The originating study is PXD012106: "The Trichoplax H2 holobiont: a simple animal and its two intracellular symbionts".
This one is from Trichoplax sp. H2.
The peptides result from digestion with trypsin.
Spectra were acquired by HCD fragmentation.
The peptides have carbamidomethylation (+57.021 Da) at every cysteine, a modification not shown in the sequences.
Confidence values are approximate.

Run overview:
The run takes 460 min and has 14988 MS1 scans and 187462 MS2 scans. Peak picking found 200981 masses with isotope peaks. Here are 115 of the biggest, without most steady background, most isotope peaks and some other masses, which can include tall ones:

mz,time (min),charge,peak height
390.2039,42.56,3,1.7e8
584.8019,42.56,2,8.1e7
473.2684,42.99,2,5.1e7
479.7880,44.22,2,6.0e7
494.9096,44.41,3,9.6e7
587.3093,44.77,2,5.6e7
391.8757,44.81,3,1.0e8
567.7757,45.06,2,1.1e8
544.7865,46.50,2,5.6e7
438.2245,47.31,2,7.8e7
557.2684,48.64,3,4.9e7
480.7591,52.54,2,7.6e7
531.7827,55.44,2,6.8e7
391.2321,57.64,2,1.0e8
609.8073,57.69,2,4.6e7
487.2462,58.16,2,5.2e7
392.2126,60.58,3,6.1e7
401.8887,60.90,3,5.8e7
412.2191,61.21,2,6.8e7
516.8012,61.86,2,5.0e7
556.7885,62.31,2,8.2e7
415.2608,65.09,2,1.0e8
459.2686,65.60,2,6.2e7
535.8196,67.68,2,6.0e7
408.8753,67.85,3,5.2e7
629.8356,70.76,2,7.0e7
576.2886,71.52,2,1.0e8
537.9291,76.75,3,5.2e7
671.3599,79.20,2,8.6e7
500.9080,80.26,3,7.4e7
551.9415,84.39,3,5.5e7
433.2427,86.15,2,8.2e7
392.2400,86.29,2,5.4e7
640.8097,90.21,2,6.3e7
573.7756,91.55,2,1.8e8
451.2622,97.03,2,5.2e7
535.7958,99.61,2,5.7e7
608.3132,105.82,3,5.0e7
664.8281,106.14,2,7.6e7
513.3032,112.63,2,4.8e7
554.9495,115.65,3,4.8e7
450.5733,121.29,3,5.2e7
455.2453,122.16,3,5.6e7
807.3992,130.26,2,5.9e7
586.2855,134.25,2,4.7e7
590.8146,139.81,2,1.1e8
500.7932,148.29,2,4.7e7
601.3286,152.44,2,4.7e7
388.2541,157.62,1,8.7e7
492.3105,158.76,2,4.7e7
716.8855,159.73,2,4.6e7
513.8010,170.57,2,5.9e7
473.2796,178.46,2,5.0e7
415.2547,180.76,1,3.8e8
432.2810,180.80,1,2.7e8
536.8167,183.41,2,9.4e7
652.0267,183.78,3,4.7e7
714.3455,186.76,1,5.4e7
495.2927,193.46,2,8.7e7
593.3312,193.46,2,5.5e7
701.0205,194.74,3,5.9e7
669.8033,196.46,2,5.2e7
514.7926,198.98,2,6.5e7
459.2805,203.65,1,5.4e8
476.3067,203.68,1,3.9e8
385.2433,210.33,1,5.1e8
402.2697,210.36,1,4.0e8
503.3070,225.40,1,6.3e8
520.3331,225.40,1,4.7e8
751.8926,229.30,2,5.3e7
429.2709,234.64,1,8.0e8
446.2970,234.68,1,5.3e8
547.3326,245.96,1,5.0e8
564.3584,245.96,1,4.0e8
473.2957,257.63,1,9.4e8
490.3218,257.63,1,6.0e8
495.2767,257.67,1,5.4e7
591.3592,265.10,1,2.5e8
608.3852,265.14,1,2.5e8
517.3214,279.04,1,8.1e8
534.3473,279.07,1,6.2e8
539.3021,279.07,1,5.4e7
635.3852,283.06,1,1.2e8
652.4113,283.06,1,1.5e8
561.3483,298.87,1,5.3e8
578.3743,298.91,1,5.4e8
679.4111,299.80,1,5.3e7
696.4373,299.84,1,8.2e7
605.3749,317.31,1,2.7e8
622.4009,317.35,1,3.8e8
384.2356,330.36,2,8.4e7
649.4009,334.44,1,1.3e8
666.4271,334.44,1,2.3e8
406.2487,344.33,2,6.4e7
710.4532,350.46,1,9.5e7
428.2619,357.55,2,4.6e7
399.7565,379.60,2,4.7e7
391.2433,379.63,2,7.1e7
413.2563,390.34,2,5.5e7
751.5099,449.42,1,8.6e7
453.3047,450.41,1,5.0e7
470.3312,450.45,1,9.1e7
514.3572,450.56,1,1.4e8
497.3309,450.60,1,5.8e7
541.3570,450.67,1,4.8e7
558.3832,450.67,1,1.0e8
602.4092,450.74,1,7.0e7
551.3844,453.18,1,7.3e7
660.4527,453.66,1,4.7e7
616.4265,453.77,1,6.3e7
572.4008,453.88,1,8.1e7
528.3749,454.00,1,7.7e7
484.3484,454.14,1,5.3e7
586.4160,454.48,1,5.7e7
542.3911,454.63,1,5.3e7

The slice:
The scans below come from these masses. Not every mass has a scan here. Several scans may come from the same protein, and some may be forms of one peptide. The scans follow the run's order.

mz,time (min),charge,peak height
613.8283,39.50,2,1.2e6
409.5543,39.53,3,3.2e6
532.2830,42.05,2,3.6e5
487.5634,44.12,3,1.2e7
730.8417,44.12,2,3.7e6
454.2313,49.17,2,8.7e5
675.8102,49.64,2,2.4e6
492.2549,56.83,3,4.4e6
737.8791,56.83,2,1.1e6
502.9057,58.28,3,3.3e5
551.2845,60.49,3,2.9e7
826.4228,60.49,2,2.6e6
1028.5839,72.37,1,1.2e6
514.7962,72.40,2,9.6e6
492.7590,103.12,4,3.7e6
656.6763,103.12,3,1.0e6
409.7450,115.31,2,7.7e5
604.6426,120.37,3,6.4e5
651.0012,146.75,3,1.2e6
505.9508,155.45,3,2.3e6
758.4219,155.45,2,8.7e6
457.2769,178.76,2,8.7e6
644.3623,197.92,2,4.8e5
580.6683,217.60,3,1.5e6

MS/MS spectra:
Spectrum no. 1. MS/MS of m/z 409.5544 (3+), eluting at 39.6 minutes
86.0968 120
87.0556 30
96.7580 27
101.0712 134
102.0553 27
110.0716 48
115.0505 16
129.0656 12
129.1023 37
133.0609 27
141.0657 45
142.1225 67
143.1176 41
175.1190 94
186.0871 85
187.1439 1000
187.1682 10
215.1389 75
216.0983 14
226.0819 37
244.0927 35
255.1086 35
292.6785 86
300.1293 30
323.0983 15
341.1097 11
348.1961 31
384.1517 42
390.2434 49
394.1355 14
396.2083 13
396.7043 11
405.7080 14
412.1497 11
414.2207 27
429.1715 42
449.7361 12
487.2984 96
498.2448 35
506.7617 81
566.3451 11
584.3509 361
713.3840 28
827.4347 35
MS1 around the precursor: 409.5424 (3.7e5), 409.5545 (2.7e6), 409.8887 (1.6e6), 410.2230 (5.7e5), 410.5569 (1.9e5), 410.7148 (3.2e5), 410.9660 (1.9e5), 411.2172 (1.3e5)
Matched peaks: 175.12 [y1 +R] | 390.24 [y3 +SK] | 487.30 [y4 +P] | 584.35 [y5 +P] | 292.68 [y5++] | 713.38 [y6 +E] | 827.43 [y7 +N] | 414.22 [y7++] | 449.74 [y8++ +A] | 506.76 [y10++ +GG] | 215.14 [b2 +TI] | 566.35 [y5-H2O] | 348.20 [y6-H2O++] | 405.71 [y7-NH3++] | 498.24 [y10-NH3++] | 187.14 [a2] | 101.07 [internal GA-CO] | 115.05 [internal GG] | 129.07 [internal GA] | 186.09 [internal AN] | 216.10 [internal NE-CO] | 226.08 [internal NE-H2O] | 244.09 [internal NE] | 300.13 [internal GGAN] | 86.10 [L/I immonium] | 87.06 [N immonium] | 102.06 [E immonium]
Likeliest peptide: TIGGANEPPSKR (secure, 99%)

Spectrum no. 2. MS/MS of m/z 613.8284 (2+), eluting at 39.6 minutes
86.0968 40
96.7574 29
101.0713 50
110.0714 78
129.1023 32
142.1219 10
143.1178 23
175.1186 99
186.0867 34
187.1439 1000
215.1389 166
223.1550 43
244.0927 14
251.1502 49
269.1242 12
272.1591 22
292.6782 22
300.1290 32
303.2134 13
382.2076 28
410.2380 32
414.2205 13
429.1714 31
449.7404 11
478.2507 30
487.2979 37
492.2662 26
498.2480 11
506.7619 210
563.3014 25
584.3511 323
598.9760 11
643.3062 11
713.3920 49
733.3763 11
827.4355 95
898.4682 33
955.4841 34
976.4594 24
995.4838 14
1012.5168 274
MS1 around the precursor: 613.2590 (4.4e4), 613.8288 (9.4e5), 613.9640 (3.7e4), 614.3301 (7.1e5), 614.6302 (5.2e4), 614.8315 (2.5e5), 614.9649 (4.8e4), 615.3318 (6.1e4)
The same neutral mass as scan 1, in a different charge state and at about the same time. Recurring here: scan 1's y1, y4, y5, y6, y7, y7++, y8++ and y10++.
Matched peaks: 175.12 [y1 +R] | 303.21 [y2 +K] | 487.30 [y4 +PS] | 584.35 [y5 +P] | 713.39 [y6 +E] | 827.44 [y7 +N] | 414.22 [y7++] | 898.47 [y8 +A] | 449.74 [y8++] | 478.25 [y9++ +G] | 1012.52 [y10 +G] | 506.76 [y10++] | 563.30 [y11++ +I] | 215.14 [b2 +TI] | 272.16 [b3 +G] | 643.31 [b7] | 995.48 [y10-NH3] | 498.25 [y10-NH3++] | 382.21 [b5-H2O] | 187.14 [a2] | 186.09 [internal AN] | 244.09 [internal NE] | 300.13 [internal GGAN] | 410.24 [internal PPSK] | 86.10 [L/I immonium]
Likeliest peptide: TIGGANEPPSKR (secure, 99%)

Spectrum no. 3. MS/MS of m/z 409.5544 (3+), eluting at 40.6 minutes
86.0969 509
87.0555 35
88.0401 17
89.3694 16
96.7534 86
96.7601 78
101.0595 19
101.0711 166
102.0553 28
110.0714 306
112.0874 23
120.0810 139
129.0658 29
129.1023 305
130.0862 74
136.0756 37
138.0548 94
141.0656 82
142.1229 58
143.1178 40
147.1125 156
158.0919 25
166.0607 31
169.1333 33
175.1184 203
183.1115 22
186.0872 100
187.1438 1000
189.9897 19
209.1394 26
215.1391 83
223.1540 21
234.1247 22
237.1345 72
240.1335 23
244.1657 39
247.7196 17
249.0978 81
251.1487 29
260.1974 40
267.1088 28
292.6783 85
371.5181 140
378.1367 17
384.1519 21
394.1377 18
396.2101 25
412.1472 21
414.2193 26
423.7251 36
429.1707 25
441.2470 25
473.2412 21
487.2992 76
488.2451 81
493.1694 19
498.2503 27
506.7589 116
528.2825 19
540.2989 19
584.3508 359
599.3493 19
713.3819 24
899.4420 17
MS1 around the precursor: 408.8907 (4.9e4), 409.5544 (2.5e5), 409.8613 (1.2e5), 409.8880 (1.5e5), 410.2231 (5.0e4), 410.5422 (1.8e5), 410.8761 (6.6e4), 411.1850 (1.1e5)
The same precursor as scan 1. The peaks in common include scan 1's b2, y1, y4, y5, y5++, y6, y7++ and y10++.
Matched peaks: 175.12 [y1 +R] | 487.30 [y4 +PSK] | 584.35 [y5 +P] | 292.68 [y5++] | 713.38 [y6 +E] | 414.22 [y7++ +N] | 506.76 [y10++ +GGA] | 215.14 [b2 +TI] | 158.09 [y1-NH3] | 498.25 [y10-NH3++] | 187.14 [a2] | 244.17 [a3] | 101.07 [internal GA-CO] | 129.07 [internal GA] | 186.09 [internal AN] | 86.10 [L/I immonium] | 87.06 [N immonium] | 102.06 [E immonium] | 112.09 [R-NH3 immonium]
Likeliest peptide: TIGGANEPPSKR (secure, 99%)

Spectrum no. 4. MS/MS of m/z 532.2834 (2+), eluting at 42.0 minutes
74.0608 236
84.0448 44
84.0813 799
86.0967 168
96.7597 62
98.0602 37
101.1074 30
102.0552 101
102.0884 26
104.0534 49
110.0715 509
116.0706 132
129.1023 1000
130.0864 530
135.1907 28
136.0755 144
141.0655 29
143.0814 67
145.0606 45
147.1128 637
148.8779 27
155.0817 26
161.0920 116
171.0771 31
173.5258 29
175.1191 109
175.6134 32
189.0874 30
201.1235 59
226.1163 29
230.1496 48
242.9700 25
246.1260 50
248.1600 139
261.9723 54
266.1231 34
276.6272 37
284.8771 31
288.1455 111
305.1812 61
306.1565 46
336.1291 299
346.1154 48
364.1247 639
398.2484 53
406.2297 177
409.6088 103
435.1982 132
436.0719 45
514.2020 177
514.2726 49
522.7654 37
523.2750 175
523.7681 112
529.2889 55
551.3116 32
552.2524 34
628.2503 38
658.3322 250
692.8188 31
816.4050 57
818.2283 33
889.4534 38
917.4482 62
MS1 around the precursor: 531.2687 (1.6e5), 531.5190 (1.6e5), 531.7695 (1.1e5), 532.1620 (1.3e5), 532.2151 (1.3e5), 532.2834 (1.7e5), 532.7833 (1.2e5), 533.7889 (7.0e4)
Matched peaks: 147.11 [y1 +K] | 248.16 [y2 +T] | 305.18 [y3 +G] | 406.23 [y4 +T] | 398.25 [b3 +RIQ] | 529.29 [b4 +M] | 658.33 [b5 +E] | 816.41 [b7 +TG] | 917.45 [b8 +T] | 129.10 [y1-H2O] | 130.09 [y1-NH3] | 230.15 [y2-H2O] | 889.45 [y8-H2O] | 523.28 [precursor-H2O++] | 523.77 [precursor-NH3++] | 74.06 [T immonium] | 84.04 [E-H2O immonium] | 84.08 [K-NH3 immonium] | 86.10 [L/I immonium] | 101.11 [K immonium] | 102.06 [E immonium] | 104.05 [M immonium]
Likeliest peptide: RIQMETGTK (secure, 99%)

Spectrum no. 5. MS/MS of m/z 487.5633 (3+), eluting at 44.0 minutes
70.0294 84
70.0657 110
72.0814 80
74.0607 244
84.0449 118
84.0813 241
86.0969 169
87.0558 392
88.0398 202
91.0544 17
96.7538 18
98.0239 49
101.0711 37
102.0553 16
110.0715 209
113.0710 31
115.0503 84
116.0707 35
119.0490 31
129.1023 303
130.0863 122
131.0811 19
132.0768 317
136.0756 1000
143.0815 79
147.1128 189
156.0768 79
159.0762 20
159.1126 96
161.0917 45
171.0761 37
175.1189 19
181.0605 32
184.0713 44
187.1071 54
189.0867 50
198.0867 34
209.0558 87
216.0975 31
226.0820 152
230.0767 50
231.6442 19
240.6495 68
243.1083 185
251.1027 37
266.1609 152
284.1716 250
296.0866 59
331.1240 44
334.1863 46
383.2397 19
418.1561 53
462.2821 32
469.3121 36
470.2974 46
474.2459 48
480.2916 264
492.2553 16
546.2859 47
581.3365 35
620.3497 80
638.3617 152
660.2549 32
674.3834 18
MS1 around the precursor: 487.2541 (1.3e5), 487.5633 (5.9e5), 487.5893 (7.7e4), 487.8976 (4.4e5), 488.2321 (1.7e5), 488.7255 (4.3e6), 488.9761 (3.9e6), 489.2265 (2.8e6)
Matched peaks: 147.11 [y1 +K] | 74.06 [y1++] | 284.17 [y2 +H] | 383.24 [y3 +V] | 480.29 [y4 +P] | 240.65 [y4++] | 581.34 [y5 +T] | 638.36 [y6 +G] | 243.11 [b2 +NQ] | 660.25 [b6] | 129.10 [y1-H2O] | 130.09 [y1-NH3] | 266.16 [y2-H2O] | 462.28 [y4-H2O] | 620.35 [y6-H2O] | 226.08 [b2-NH3] | 87.06 [a1] | 131.08 [internal GT-CO] | 159.08 [internal GT] | 161.09 [internal ST-CO] | 171.08 [internal ST-H2O] | 189.09 [internal ST] | 198.09 [internal QS-H2O] | 216.10 [internal QS] | 230.08 [internal ND] | 331.12 [internal TND] | 334.19 [internal PVH] | 418.16 [internal STND] | 70.07 [P immonium] | 72.08 [V immonium] | 84.04 [Q-NH3 immonium] | 84.08 [K-NH3 immonium] | 88.04 [D immonium] | 101.07 [Q immonium] | 110.07 [H immonium] | 136.08 [Y immonium]
Likeliest peptide: NQSTNDYGTPVHK (secure, 99%)

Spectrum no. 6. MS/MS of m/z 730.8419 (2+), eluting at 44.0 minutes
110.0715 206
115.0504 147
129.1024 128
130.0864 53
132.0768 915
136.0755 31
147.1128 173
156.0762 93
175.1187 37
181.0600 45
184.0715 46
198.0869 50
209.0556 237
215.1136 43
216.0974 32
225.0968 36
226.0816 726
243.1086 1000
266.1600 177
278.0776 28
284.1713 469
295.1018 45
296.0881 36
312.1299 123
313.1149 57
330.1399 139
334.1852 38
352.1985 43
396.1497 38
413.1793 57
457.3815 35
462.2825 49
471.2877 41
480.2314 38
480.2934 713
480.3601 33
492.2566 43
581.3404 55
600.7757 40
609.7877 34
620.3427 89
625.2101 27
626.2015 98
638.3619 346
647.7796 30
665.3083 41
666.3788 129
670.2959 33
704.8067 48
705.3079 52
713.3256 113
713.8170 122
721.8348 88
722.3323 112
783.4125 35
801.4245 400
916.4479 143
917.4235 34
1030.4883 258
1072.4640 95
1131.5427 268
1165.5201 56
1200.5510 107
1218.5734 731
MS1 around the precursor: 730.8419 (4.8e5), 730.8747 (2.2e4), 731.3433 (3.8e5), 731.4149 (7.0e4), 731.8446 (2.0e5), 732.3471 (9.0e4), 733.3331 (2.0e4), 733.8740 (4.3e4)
Same neutral mass as scan 5, in a different charge state and at about the same time. The peaks in common include that scan's b2, y1, y2, y4, y5 and y6.
Matched peaks: 147.11 [y1 +K] | 284.17 [y2 +H] | 480.29 [y4 +PV] | 581.34 [y5 +T] | 638.36 [y6 +G] | 801.42 [y7 +Y] | 916.45 [y8 +D] | 1030.49 [y9 +N] | 1131.54 [y10 +T] | 1218.57 [y11 +S] | 609.79 [y11++] | 243.11 [b2 +NQ] | 330.14 [b3 +S] | 129.10 [y1-H2O] | 130.09 [y1-NH3] | 266.16 [y2-H2O] | 462.28 [y4-H2O] | 783.41 [y7-H2O] | 665.31 [y12-NH3++] | 225.10 [b2-H2O] | 226.08 [b2-NH3] | 312.13 [b3-H2O] | 313.11 [b3-NH3] | 413.18 [b4-H2O] | 215.11 [a2] | 721.83 [precursor-H2O++] | 722.33 [precursor-NH3++] | 198.09 [internal QS-H2O] | 216.10 [internal QS] | 334.19 [internal PVH] | 110.07 [H immonium] | 136.08 [Y immonium]
Likeliest peptide: NQSTNDYGTPVHK (secure, 99%)

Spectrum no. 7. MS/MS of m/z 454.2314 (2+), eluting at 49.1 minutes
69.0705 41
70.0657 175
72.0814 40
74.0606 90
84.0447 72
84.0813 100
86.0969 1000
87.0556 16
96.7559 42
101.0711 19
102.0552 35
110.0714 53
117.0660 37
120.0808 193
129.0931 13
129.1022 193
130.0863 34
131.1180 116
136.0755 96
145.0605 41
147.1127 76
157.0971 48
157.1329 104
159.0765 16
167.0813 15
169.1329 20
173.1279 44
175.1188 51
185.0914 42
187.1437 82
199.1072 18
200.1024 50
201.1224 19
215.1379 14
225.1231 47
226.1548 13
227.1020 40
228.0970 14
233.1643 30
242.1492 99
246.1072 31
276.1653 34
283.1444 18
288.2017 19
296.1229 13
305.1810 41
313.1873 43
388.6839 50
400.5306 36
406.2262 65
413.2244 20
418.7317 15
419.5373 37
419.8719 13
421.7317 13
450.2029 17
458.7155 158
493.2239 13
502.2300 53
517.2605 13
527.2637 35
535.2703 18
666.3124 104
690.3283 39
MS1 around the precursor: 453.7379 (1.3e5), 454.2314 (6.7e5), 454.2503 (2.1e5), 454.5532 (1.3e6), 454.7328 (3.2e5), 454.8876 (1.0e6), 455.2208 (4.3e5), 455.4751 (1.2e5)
Relative to scan 4, the neutral mass is about 156.10 Da lighter. Recurring here: scan 4's y1, y3 and y4. Moved by the same mass: scan 4's b3 to 242.15 (b2 here), b5 to 502.23 (b4 here).
Matched peaks: 147.11 [y1 +K] | 305.18 [y3 +GT] | 406.23 [y4 +T] | 535.27 [y5 +E] | 666.31 [y6 +M] | 242.15 [b2 +IQ] | 502.23 [b4 +ME] | 129.10 [y1-H2O] | 130.09 [y1-NH3] | 517.26 [y5-H2O] | 388.68 [y7-H2O++] | 225.12 [b2-NH3] | 74.06 [T immonium] | 84.04 [E-H2O immonium] | 84.08 [K-NH3 immonium] | 86.10 [L/I immonium] | 101.07 [Q immonium] | 102.06 [E immonium]
Likeliest peptide: IQMETGTK (secure, 99%)
Looks chimeric with: SGTLSPEYNHTR/3 at m/z 454.55, with 145.06 [b2] | 175.12 [y1] | 246.11 [b3] | 276.17 [y2] | 413.22 [y3] | 527.26 [y4] | 690.33 [y5]

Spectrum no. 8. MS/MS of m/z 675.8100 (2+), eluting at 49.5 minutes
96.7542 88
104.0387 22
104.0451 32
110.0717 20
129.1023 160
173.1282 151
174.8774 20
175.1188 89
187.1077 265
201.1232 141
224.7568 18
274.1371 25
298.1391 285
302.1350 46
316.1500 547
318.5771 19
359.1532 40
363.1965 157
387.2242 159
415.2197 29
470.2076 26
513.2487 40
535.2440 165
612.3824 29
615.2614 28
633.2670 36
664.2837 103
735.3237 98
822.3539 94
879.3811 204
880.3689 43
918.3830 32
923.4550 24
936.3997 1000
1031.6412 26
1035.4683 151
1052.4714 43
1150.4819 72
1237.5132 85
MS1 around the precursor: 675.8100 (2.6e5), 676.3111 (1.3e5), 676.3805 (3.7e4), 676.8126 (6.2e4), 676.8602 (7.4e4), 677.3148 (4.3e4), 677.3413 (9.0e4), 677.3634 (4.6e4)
Matched peaks: 175.12 [y1 +R] | 363.20 [y3 +ST] | 535.24 [y5 +GD] | 664.28 [y6 +E] | 735.32 [y7 +A] | 822.35 [y8 +S] | 879.38 [y9 +G] | 936.40 [y10 +G] | 1035.47 [y11 +V] | 1150.48 [y12 +D] | 1237.51 [y13 +S] | 201.12 [b2 +IS] | 316.15 [b3 +D] | 415.22 [b4 +V] | 918.38 [y10-H2O] | 298.14 [b3-H2O] | 173.13 [a2] | 387.22 [a4] | 302.14 [internal SDV] | 359.15 [internal SDVG]
Likeliest peptide: ISDVGGSAEGDSTR (secure, 99%)

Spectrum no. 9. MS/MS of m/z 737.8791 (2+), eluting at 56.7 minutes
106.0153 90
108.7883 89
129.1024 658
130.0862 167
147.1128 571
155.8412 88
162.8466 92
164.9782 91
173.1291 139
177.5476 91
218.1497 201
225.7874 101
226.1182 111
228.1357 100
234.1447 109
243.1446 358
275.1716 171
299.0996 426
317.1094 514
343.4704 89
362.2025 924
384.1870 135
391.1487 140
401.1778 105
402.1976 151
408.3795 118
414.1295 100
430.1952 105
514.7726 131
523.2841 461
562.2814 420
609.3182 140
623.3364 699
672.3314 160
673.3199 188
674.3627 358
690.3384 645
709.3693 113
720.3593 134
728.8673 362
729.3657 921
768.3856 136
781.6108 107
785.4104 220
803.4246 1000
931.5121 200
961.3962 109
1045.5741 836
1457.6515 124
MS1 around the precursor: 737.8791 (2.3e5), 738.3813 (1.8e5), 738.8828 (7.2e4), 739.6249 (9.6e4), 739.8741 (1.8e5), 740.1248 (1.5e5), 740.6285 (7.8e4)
Matched peaks: 147.11 [y1 +K] | 218.15 [y2 +A] | 275.17 [y3 +G] | 362.20 [y4 +S] | 562.28 [y6 +AE] | 690.34 [y7 +Q] | 803.42 [y8 +L] | 931.51 [y9 +K] | 1045.57 [y10 +N] | 523.28 [y10++] | 623.34 [y12++ +SI] | 709.37 [y14++ +GD] | 317.11 [b4] | 430.20 [b5 +I] | 672.33 [b7 +NK] | 785.41 [b8 +L] | 129.10 [y1-H2O] | 130.09 [y1-NH3] | 673.32 [y7-NH3] | 514.77 [y10-NH3++] | 299.10 [b4-H2O] | 768.39 [b8-NH3] | 402.20 [a5] | 728.87 [precursor-H2O++] | 729.37 [precursor-NH3++] | 228.14 [internal IN] | 243.14 [internal NK]
Likeliest peptide: GGDSINKLQAESGAK (secure, 99%)

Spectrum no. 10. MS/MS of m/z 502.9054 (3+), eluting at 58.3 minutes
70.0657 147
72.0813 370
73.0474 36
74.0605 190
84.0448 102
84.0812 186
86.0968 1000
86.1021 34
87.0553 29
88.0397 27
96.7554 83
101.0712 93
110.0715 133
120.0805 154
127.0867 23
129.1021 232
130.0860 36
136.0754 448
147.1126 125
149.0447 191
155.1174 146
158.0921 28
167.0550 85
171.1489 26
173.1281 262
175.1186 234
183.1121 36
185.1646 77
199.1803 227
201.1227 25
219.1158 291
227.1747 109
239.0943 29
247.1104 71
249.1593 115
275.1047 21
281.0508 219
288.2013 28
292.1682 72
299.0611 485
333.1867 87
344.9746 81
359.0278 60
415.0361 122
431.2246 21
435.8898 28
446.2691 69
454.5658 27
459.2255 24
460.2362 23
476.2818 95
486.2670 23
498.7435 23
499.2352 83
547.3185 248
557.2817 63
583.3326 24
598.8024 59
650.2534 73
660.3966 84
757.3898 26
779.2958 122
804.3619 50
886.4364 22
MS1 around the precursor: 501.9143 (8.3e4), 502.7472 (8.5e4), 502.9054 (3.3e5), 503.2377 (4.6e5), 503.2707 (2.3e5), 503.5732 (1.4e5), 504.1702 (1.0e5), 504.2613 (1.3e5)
Matched peaks: 175.12 [y1 +R] | 333.19 [y3 +TG] | 446.27 [y4 +I] | 583.33 [y5 +H] | 292.17 [y5++] | 757.39 [y7 +SS] | 886.44 [y8 +E] | 557.28 [y10++ +VQ] | 247.11 [b2 +M[Oxidation]V] | 158.09 [y1-NH3] | 498.74 [y9-H2O++] | 499.24 [y9-NH3++] | 183.11 [b2-CH4SO] | 219.12 [a2] | 72.08 [V immonium] | 74.06 [T immonium] | 84.04 [E-H2O immonium] | 86.10 [L/I immonium] | 101.07 [Q immonium] | 110.07 [H immonium]
Likeliest peptide: M[Oxidation]VM[Oxidation]VQESSHITGR (secure, 99%)

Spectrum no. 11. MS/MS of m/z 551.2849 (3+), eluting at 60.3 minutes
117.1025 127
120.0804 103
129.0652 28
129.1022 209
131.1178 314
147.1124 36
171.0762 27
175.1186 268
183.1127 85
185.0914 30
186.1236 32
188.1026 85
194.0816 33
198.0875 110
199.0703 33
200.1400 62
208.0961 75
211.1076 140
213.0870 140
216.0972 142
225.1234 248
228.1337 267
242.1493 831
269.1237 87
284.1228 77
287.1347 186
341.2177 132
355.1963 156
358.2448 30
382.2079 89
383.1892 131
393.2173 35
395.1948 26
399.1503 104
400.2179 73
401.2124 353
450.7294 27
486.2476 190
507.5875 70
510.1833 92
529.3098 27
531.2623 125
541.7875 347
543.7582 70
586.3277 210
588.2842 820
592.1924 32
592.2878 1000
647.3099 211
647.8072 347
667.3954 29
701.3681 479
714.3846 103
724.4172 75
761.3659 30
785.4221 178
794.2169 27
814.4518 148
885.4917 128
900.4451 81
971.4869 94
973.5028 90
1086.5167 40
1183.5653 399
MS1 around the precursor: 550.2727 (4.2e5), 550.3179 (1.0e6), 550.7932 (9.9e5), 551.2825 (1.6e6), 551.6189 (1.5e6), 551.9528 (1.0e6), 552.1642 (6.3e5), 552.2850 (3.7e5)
Matched peaks: 175.12 [y1 +R] | 401.21 [y3 +PE] | 529.31 [y4 +K] | 586.33 [y5 +G] | 714.38 [y6 +Q] | 785.42 [y7 +A] | 393.22 [y7++] | 900.45 [y8 +D] | 450.73 [y8++] | 971.49 [y9 +A] | 486.25 [y9++] | 1086.52 [y10 +D] | 543.76 [y10++] | 1183.57 [y11 +P] | 592.29 [y11++] | 242.15 [b2 +IQ] | 341.22 [b3 +V] | 287.13 [y2-NH3] | 647.31 [y12-H2O++] | 647.81 [y12-NH3++] | 761.37 [y14-NH3++] | 225.12 [b2-NH3] | 185.09 [internal PD-CO] | 186.12 [internal GK] | 200.14 [internal QV-CO] | 213.09 [internal PD] | 228.13 [internal QV] | 284.12 [internal PDA] | 355.20 [internal KPE] | 399.15 [internal PDAD]
Likeliest peptide: IQVQPDADAQGKPER (secure, 99%)
Looks chimeric with: QSALLGGGQNR/2 at m/z 550.79, with 216.10 [b2] | 400.22 [b4] | 531.26 [y5] | 588.28 [y6] | 701.37 [y7] | 814.45 [y8] | 885.49 [y9]

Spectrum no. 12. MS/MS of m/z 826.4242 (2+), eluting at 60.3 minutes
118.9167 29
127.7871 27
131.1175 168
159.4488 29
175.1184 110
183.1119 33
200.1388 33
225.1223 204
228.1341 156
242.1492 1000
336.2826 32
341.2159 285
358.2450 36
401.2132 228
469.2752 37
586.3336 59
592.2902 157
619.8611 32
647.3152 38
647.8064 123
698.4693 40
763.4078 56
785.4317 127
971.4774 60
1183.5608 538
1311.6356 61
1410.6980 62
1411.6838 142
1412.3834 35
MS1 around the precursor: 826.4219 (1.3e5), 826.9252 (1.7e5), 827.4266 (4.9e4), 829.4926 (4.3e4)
The same neutral mass as scan 11, in a different charge state and at about the same time. Shared peaks include scan 11's b3, y1, y3, y5, y7, y9, y11 and y11++.
Matched peaks: 175.12 [y1 +R] | 401.21 [y3 +PE] | 586.33 [y5 +GK] | 785.43 [y7 +AQ] | 971.48 [y9 +AD] | 1183.56 [y11 +PD] | 592.29 [y11++] | 1311.64 [y12 +Q] | 1410.70 [y13 +V] | 242.15 [b2 +IQ] | 341.22 [b3 +V] | 469.28 [b4 +Q] | 647.32 [y12-H2O++] | 647.81 [y12-NH3++] | 225.12 [b2-NH3] | 200.14 [internal QV-CO] | 228.13 [internal QV]
Likeliest peptide: IQVQPDADAQGKPER (secure, 99%)

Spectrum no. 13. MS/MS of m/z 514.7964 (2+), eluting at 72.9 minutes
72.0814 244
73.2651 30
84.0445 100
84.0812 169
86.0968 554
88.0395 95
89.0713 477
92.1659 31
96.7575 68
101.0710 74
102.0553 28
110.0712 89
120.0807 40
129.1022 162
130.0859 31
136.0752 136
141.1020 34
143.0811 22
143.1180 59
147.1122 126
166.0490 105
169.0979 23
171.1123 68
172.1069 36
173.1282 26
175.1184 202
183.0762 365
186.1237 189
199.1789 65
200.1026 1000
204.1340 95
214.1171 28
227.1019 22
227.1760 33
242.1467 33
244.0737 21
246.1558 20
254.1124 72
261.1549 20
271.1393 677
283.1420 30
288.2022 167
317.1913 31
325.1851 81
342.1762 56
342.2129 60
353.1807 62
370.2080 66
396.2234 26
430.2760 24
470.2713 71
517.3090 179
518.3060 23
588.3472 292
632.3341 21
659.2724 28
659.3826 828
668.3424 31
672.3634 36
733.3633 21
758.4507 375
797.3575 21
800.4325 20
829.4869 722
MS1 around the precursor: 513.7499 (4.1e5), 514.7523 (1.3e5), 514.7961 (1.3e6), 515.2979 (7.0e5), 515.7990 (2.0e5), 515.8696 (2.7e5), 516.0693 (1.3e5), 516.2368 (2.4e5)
Matched peaks: 175.12 [y1 +R] | 246.16 [y2 +A] | 317.19 [y3 +A] | 430.28 [y4 +I] | 517.31 [y5 +S] | 588.35 [y6 +A] | 659.38 [y7 +A] | 758.45 [y8 +V] | 829.49 [y9 +A] | 200.10 [b2 +AQ] | 271.14 [b3 +A] | 370.21 [b4 +V] | 470.27 [y10-H2O++] | 183.08 [b2-NH3] | 254.11 [b3-NH3] | 353.18 [b4-NH3] | 172.11 [a2] | 342.21 [a4] | 143.08 [internal AA] | 143.12 [internal AV-CO] | 171.11 [internal AV] | 72.08 [V immonium] | 84.04 [Q-NH3 immonium] | 86.10 [L/I immonium] | 101.07 [Q immonium]
Likeliest peptide: AQAVAASIAAR (secure, 99%)

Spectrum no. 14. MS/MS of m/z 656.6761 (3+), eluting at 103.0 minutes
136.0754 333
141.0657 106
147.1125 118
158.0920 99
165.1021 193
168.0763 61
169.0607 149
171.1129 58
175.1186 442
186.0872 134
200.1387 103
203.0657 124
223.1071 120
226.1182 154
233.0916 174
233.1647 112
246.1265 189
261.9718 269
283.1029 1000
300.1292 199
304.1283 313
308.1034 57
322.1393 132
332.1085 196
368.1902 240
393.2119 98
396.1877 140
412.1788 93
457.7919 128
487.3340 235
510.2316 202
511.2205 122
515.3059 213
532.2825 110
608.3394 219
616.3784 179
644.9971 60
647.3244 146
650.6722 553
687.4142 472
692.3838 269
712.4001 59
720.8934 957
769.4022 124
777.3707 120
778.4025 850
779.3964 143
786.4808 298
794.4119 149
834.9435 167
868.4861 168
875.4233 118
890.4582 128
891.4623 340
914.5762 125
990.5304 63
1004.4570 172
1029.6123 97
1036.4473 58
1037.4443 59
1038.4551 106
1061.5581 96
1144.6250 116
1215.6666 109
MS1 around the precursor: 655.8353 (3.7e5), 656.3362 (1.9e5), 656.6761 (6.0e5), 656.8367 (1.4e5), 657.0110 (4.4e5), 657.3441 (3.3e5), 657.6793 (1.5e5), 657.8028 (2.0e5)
Matched peaks: 175.12 [y1 +R] | 487.33 [y4 +AIK] | 616.38 [y5 +E] | 687.41 [y6 +A] | 786.48 [y7 +V] | 914.58 [y8 +K] | 457.79 [y8++] | 1029.61 [y9 +D] | 515.31 [y9++] | 1144.63 [y10 +D] | 1215.67 [y11 +A] | 608.34 [y11++] | 692.38 [y13++ +PA] | 720.89 [y14++ +G] | 778.40 [y15++ +D] | 834.94 [y16++ +L] | 186.09 [b2 +QG] | 300.13 [b3 +N] | 200.14 [y3-NH3++] | 769.40 [y15-H2O++] | 168.08 [b2-H2O] | 169.06 [b2-NH3] | 283.10 [b3-NH3] | 396.19 [b4-NH3] | 510.23 [b5-H2O] | 158.09 [a2] | 650.67 [precursor-H2O+++] | 171.11 [internal VA] | 226.12 [internal GPA]
Likeliest peptide: QGNLDGPAADDKVAEAIKR (secure, 99%)

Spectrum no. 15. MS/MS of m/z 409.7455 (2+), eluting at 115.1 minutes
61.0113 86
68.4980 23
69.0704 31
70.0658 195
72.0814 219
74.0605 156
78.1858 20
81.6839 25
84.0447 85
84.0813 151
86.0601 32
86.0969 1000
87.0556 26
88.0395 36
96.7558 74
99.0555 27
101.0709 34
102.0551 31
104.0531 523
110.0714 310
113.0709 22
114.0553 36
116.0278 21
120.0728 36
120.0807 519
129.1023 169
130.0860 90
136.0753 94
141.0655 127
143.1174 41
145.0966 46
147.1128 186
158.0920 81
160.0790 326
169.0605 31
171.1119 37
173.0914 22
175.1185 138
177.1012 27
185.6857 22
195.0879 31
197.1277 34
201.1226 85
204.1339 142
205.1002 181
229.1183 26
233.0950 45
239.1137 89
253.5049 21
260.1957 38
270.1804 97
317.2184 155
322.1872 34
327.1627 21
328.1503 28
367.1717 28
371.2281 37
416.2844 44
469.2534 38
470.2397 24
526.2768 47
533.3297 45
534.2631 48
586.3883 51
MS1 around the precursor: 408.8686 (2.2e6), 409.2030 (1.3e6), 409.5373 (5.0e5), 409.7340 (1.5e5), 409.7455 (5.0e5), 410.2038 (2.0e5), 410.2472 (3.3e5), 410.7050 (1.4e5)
Matched peaks: 147.11 [y1 +K] | 204.13 [y2 +G] | 317.22 [y3 +I] | 416.28 [y4 +V] | 586.39 [y6 +GL] | 233.10 [b2 +MT] | 129.10 [y1-H2O] | 130.09 [y1-NH3] | 205.10 [a2] | 143.12 [internal GL-CO] | 171.11 [internal GL] | 270.18 [internal GLV] | 371.23 [internal TGLV] | 72.08 [V immonium] | 74.06 [T immonium] | 84.08 [K-NH3 immonium] | 86.10 [L/I immonium] | 104.05 [M immonium]
Likeliest peptide: MTGLVIGK (favoured, 65%) or anything else (outside chance, 35%)

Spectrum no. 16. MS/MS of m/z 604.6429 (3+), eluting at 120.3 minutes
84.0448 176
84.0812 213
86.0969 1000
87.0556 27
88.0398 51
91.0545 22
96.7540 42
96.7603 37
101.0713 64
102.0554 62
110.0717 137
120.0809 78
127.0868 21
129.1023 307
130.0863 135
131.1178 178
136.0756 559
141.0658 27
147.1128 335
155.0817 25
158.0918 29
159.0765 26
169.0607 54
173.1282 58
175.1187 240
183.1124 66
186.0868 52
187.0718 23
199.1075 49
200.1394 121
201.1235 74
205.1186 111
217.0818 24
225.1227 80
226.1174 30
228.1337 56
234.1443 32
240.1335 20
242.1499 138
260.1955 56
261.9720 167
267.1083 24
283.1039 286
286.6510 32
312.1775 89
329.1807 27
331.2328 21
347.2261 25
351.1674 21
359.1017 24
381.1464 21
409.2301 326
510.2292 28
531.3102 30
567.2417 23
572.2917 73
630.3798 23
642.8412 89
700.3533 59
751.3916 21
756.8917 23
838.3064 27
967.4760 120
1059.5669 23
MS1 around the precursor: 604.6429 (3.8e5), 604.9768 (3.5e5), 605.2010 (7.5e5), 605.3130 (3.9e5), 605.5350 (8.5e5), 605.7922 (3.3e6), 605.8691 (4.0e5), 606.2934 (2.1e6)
Compared with scan 14, this peptide measures about 156.10 Da lighter. The peaks in common include scan 14's b2. Moved by the same mass, divided by the ion's charge: scan 14's y4 to 331.23 (y3 here), y6 to 531.31 (y5 here), y7 to 630.38 (y6 here), y11 to 1059.57 (y10 here), y14++ to 642.84 (y13++ here).
Matched peaks: 147.11 [y1 +K] | 260.20 [y2 +I] | 331.23 [y3 +A] | 531.31 [y5 +AE] | 630.38 [y6 +V] | 1059.57 [y10] | 642.84 [y13++ +GPA] | 700.35 [y14++ +D] | 756.89 [y15++ +L] | 186.09 [b2 +QG] | 129.10 [y1-H2O] | 130.09 [y1-NH3] | 169.06 [b2-NH3] | 283.10 [b3-NH3] | 510.23 [b5-H2O] | 101.07 [a1] | 158.09 [a2] | 226.12 [internal GPA] | 240.13 [internal PAA] | 84.04 [E-H2O immonium] | 84.08 [K-NH3 immonium] | 86.10 [L/I immonium] | 87.06 [N immonium] | 88.04 [D immonium] | 102.06 [E immonium]
Likeliest peptide: QGNLDGPAADDKVAEAIK (secure, 99%)

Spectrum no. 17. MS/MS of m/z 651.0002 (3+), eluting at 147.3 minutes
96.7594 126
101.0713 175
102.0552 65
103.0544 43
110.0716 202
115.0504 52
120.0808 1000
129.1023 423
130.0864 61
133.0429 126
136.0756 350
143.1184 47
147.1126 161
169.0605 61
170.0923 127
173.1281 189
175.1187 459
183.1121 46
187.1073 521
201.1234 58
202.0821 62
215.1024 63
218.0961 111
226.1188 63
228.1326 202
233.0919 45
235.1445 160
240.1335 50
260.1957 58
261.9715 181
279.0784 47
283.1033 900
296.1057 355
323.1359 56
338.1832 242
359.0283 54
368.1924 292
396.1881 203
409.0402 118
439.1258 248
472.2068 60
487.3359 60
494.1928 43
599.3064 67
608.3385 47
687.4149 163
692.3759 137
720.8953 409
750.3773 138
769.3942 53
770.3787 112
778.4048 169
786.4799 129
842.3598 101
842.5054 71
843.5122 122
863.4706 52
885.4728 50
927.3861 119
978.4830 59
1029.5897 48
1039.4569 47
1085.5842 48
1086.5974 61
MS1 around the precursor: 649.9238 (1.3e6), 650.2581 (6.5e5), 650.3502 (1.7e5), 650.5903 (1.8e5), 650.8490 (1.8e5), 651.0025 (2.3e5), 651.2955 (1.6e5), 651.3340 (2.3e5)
Compared with scan 14, the neutral mass is about 17.03 Da lighter. The peaks in common include that scan's y4, y6, y7, y9, y11++, y13++, y14++ and y15++. Moved by the same mass: that scan's b2 to 169.06, b3 to 283.10.
Matched peaks: 175.12 [y1 +R] | 487.34 [y4 +AIK] | 687.41 [y6 +AE] | 786.48 [y7 +V] | 1029.59 [y9 +DK] | 608.34 [y11++ +AD] | 692.38 [y13++ +PA] | 720.90 [y14++ +G] | 778.40 [y15++ +D] | 169.06 [b2 +[Gln->pyro-Glu]-QG] | 283.10 [b3 +N] | 396.19 [b4 +L] | 769.39 [y15-H2O++] | 494.19 [b5-NH3] | 368.19 [a4] | 226.12 [internal GPA] | 240.13 [internal PAA] | 101.07 [Q immonium] | 102.06 [E immonium]
Likeliest peptide: [Gln->pyro-Glu]-QGNLDGPAADDKVAEAIKR (secure, 99%)

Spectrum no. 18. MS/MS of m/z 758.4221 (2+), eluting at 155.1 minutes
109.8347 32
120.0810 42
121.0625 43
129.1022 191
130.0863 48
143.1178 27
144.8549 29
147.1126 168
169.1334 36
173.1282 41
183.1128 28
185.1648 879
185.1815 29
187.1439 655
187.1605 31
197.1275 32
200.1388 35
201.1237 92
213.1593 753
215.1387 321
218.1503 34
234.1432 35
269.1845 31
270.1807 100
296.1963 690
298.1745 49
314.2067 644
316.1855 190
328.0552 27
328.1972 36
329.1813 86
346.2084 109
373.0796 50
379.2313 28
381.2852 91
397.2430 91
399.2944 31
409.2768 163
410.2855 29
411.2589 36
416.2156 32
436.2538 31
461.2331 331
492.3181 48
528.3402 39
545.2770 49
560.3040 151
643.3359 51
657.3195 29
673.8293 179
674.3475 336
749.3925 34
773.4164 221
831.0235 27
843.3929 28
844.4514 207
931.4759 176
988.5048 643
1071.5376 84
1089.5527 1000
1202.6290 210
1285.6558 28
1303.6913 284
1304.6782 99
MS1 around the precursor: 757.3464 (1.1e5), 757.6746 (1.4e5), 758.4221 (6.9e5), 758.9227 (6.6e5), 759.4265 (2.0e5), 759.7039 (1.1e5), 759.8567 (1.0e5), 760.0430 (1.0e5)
Matched peaks: 147.11 [y1 +K] | 218.15 [y2 +A] | 346.21 [y3 +Q] | 461.23 [y4 +D] | 560.30 [y5 +V] | 674.35 [y6 +N] | 773.42 [y7 +V] | 844.45 [y8 +A] | 931.48 [y9 +S] | 988.50 [y10 +G] | 1089.55 [y11 +T] | 545.28 [y11++] | 1202.63 [y12 +I] | 1303.69 [y13 +T] | 213.16 [b2 +IV] | 314.21 [b3 +T] | 528.34 [b5 +IT] | 129.10 [y1-H2O] | 130.09 [y1-NH3] | 200.14 [y2-H2O] | 201.12 [y2-NH3] | 328.20 [y3-H2O] | 329.18 [y3-NH3] | 657.32 [y6-NH3] | 1071.54 [y11-H2O] | 643.34 [y13-H2O++] | 296.20 [b3-H2O] | 409.28 [b4-H2O] | 185.16 [a2] | 187.14 [internal TI-CO] | 197.13 [internal TI-H2O] | 215.14 [internal TI] | 298.17 [internal TIT-H2O] | 316.19 [internal TIT]
Likeliest peptide: IVTITGSAVNVDQAK (secure, 99%)

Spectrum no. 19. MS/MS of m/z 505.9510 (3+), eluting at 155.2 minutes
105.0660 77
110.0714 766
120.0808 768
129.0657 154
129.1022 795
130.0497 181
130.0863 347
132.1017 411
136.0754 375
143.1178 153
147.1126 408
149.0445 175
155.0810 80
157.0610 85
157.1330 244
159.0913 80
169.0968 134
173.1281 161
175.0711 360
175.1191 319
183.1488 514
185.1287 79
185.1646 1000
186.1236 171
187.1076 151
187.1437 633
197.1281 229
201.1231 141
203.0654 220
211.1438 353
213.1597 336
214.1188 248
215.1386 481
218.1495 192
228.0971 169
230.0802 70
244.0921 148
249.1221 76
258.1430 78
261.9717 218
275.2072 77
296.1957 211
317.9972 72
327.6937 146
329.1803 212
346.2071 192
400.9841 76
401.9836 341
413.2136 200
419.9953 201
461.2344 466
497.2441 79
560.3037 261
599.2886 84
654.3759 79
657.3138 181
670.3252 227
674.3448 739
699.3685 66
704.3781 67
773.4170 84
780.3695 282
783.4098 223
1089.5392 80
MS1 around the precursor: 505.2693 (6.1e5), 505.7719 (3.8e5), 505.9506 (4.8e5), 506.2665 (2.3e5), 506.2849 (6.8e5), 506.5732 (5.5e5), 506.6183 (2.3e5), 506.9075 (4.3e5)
The same neutral mass as scan 18, at another charge and at about the same time. Shared peaks include scan 18's b2, y1, y2, y3, y4, y5, y6 and y7.
Matched peaks: 147.11 [y1 +K] | 218.15 [y2 +A] | 346.21 [y3 +Q] | 461.23 [y4 +D] | 560.30 [y5 +V] | 674.34 [y6 +N] | 773.42 [y7 +V] | 213.16 [b2 +IV] | 129.10 [y1-H2O] | 130.09 [y1-NH3] | 201.12 [y2-NH3] | 329.18 [y3-NH3] | 657.31 [y6-NH3] | 296.20 [b3-H2O] | 654.38 [b7-H2O] | 185.16 [a2] | 258.14 [internal SAV]
Likeliest peptide: IVTITGSAVNVDQAK (secure, 99%)
Looks chimeric with: DSSCATLLAWHEK/3 at m/z 506.57, with 203.07 [b2] | 413.21 [y3] | 599.29 [y4] | 670.33 [y5] | 783.41 [y6]

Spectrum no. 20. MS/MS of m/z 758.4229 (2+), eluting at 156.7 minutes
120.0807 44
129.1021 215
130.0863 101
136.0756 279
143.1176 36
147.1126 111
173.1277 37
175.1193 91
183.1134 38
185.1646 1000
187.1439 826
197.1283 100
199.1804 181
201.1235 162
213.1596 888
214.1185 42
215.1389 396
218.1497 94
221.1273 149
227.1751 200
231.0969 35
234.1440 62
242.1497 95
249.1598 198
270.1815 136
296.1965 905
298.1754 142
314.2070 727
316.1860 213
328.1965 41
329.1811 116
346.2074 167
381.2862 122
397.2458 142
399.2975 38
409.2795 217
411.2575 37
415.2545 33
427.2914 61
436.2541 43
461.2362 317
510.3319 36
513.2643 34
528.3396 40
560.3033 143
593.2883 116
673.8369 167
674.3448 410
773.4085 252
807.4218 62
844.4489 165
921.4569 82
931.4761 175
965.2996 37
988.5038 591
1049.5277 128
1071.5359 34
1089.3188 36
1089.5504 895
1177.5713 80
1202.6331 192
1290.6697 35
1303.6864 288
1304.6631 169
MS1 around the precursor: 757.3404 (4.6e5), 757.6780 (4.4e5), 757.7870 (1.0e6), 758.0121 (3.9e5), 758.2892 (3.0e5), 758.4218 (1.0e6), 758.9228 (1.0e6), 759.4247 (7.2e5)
Same neutral mass as scan 19, at another charge. Recurring here: that scan's b2, y1, y2, y3, y4, y5, y6 and y7.
Matched peaks: 147.11 [y1 +K] | 218.15 [y2 +A] | 346.21 [y3 +Q] | 461.24 [y4 +D] | 560.30 [y5 +V] | 674.34 [y6 +N] | 773.41 [y7 +V] | 844.45 [y8 +A] | 931.48 [y9 +S] | 988.50 [y10 +G] | 1089.55 [y11 +T] | 1202.63 [y12 +I] | 1303.69 [y13 +T] | 213.16 [b2 +IV] | 314.21 [b3 +T] | 427.29 [b4 +I] | 528.34 [b5 +T] | 129.10 [y1-H2O] | 130.09 [y1-NH3] | 201.12 [y2-NH3] | 328.20 [y3-H2O] | 329.18 [y3-NH3] | 1071.54 [y11-H2O] | 296.20 [b3-H2O] | 409.28 [b4-H2O] | 510.33 [b5-H2O] | 185.16 [a2] | 399.30 [a4] | 187.14 [internal TI-CO] | 197.13 [internal TI-H2O] | 214.12 [internal VN] | 215.14 [internal TI] | 298.18 [internal TIT-H2O] | 316.19 [internal TIT] | 415.25 [internal VTIT]
Likeliest peptide: IVTITGSAVNVDQAK (secure, 99%)

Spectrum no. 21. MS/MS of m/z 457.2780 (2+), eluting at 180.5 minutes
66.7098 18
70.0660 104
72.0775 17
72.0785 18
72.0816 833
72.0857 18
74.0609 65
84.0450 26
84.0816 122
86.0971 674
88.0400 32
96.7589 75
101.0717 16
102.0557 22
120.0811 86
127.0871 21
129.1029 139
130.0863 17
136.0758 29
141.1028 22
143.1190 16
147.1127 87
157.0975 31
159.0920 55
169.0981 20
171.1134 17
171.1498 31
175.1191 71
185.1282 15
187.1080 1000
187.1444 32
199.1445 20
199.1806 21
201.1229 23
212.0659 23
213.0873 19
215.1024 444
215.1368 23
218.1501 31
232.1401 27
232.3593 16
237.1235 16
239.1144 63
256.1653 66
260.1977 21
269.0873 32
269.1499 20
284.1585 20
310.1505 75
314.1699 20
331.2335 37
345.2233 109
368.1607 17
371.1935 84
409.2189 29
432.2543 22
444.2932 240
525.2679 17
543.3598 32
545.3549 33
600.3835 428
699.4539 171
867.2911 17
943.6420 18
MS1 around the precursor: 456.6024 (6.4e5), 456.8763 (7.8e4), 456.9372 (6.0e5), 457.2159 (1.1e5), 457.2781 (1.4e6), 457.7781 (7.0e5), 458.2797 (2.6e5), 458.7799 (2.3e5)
Matched peaks: 175.12 [y1 +R] | 232.14 [y2 +G] | 345.22 [y3 +I] | 444.29 [y4 +V] | 543.36 [y5 +V] | 600.38 [y6 +G] | 699.45 [y7 +V] | 215.10 [b2 +DV] | 314.17 [b3 +V] | 371.19 [b4 +G] | 88.04 [a1] | 187.11 [a2] | 129.10 [internal VG-CO] | 143.12 [internal IG-CO] | 157.10 [internal VG] | 171.11 [internal IG] | 171.15 [internal VV-CO] | 199.14 [internal VV] | 256.17 [internal VVG] | 72.08 [V immonium] | 86.10 [L/I immonium]
Likeliest peptide: DVVGVVIGR (secure, 99%)

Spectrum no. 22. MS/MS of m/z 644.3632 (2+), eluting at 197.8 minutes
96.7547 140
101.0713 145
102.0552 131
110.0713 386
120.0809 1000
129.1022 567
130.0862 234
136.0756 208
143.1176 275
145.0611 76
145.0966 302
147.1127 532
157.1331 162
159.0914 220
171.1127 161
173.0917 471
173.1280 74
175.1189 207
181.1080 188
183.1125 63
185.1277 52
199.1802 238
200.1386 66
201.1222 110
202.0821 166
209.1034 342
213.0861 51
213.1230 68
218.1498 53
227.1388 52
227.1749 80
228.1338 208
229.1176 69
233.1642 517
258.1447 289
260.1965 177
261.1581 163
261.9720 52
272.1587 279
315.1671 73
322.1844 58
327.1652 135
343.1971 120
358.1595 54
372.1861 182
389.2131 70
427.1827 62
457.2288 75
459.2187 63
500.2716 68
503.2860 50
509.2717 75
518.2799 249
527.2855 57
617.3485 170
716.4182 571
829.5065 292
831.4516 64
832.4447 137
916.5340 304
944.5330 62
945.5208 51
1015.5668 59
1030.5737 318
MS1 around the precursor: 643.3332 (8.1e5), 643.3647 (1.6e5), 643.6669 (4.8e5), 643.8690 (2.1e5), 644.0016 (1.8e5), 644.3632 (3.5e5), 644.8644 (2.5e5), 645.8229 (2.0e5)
Matched peaks: 147.11 [y1 +K] | 260.20 [y2 +I] | 518.28 [y4 +EE] | 617.35 [y5 +V] | 716.42 [y6 +V] | 829.51 [y7 +I] | 916.53 [y8 +S] | 1030.57 [y9 +N] | 145.06 [b2 +SG] | 258.14 [b3 +L] | 372.19 [b4 +N] | 459.22 [b5 +S] | 129.10 [y1-H2O] | 130.09 [y1-NH3] | 500.27 [y4-H2O] | 315.17 [internal LNS] | 358.16 [internal VEE] | 457.23 [internal VVEE] | 102.06 [E immonium]
Likeliest peptide: SGLNSIVVEEIK (secure, 99%)

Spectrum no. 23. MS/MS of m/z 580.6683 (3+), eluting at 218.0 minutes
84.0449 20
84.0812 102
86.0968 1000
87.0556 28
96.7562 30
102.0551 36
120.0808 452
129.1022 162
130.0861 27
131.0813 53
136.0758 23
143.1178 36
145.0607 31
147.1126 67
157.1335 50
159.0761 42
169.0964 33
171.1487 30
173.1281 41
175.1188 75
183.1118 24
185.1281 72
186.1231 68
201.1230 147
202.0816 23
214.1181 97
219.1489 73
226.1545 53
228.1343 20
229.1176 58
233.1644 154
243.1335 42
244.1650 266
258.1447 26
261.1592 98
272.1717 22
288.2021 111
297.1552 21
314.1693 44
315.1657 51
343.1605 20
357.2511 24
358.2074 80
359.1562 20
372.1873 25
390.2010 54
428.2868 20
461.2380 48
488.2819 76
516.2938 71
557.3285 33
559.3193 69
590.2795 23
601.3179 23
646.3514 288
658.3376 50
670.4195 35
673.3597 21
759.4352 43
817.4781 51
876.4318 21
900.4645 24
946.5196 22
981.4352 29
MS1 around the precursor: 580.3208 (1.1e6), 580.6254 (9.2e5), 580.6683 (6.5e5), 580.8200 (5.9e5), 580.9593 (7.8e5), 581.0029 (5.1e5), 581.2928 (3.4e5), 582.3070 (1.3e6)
Against scan 22, the neutral mass is about 452.27 Da heavier. The peaks in common include that scan's b2, b3, b4 and y1.
Matched peaks: 147.11 [y1 +K] | 131.08 [y2++ +N] | 358.21 [y3 +P] | 145.06 [b2 +SG] | 258.14 [b3 +L] | 372.19 [b4 +N] | 129.10 [y1-H2O] | 130.09 [y1-NH3] | 297.16 [internal LNS-H2O] | 315.17 [internal LNS] | 84.04 [E-H2O immonium] | 84.08 [K-NH3 immonium] | 86.10 [L/I immonium] | 87.06 [N immonium] | 102.06 [E immonium]
Likeliest peptide: SGLNSIVVEEIKIPNK (probable, 90%)
Looks chimeric with: GGVEFIEAIPK/2 at m/z 580.32, with 214.12 [b3] | 244.17 [y2] | 343.16 [b4] | 357.25 [y3] | 428.29 [y4] | 557.33 [y5] | 817.48 [y7] | 946.52 [y8]

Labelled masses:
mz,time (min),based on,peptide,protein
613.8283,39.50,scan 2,TIGGANEPPSKR,K Homology domain-containing protein (B3RP85)
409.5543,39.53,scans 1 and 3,TIGGANEPPSKR,K Homology domain-containing protein (B3RP85)
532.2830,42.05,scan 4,RIQMETGTK,K Homology domain-containing protein (B3RP85)
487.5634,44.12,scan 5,NQSTNDYGTPVHK,K Homology domain-containing protein (B3RP85)
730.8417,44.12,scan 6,NQSTNDYGTPVHK,K Homology domain-containing protein (B3RP85)
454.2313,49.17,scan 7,IQMETGTK,K Homology domain-containing protein (B3RP85)
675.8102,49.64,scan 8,ISDVGGSAEGDSTR,K Homology domain-containing protein (B3RP85)
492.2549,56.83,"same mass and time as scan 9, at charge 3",GGDSINKLQAESGAK,K Homology domain-containing protein (B3RP85)
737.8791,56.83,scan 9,GGDSINKLQAESGAK,K Homology domain-containing protein (B3RP85)
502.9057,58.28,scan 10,M[Oxidation]VM[Oxidation]VQESSHITGR,K Homology domain-containing protein (B3RP85)
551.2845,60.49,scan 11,IQVQPDADAQGKPER,K Homology domain-containing protein (B3RP85)
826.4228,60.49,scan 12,IQVQPDADAQGKPER,K Homology domain-containing protein (B3RP85)
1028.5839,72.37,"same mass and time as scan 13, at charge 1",AQAVAASIAAR,K Homology domain-containing protein (B3RP85)
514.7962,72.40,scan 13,AQAVAASIAAR,K Homology domain-containing protein (B3RP85)
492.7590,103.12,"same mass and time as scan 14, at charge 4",QGNLDGPAADDKVAEAIKR,K Homology domain-containing protein (B3RP85)
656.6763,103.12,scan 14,QGNLDGPAADDKVAEAIKR,K Homology domain-containing protein (B3RP85)
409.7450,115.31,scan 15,MTGLVIGK (uncertain),"K Homology domain-containing protein (B3RP85), if the peptide is right"
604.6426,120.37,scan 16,QGNLDGPAADDKVAEAIK,K Homology domain-containing protein (B3RP85)
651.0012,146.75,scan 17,[Gln->pyro-Glu]-QGNLDGPAADDKVAEAIKR,K Homology domain-containing protein (B3RP85)
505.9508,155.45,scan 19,IVTITGSAVNVDQAK,K Homology domain-containing protein (B3RP85)
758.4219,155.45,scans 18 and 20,IVTITGSAVNVDQAK,K Homology domain-containing protein (B3RP85)
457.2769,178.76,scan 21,DVVGVVIGR,K Homology domain-containing protein (B3RP85)
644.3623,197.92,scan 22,SGLNSIVVEEIK,K Homology domain-containing protein (B3RP85)
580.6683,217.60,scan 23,SGLNSIVVEEIKIPNK,K Homology domain-containing protein (B3RP85)

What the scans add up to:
- Scans 1, 2, 3, 4, 5, 6, 7, 8, 9, 10, 11, 12, 13, 14, 16, 17, 18, 19, 20, 21, 22 and 23: 15 peptides of K Homology domain-containing protein (TRIADDRAFT_53440, B3RP85, Trichoplax adhaerens). These scans cover residues 10-28, 36-49, 69-80, 94-120, 129-173, 237-249, 273-285, 300-308 and 315-323 of its 634 residues. Scan 15 may belong here too.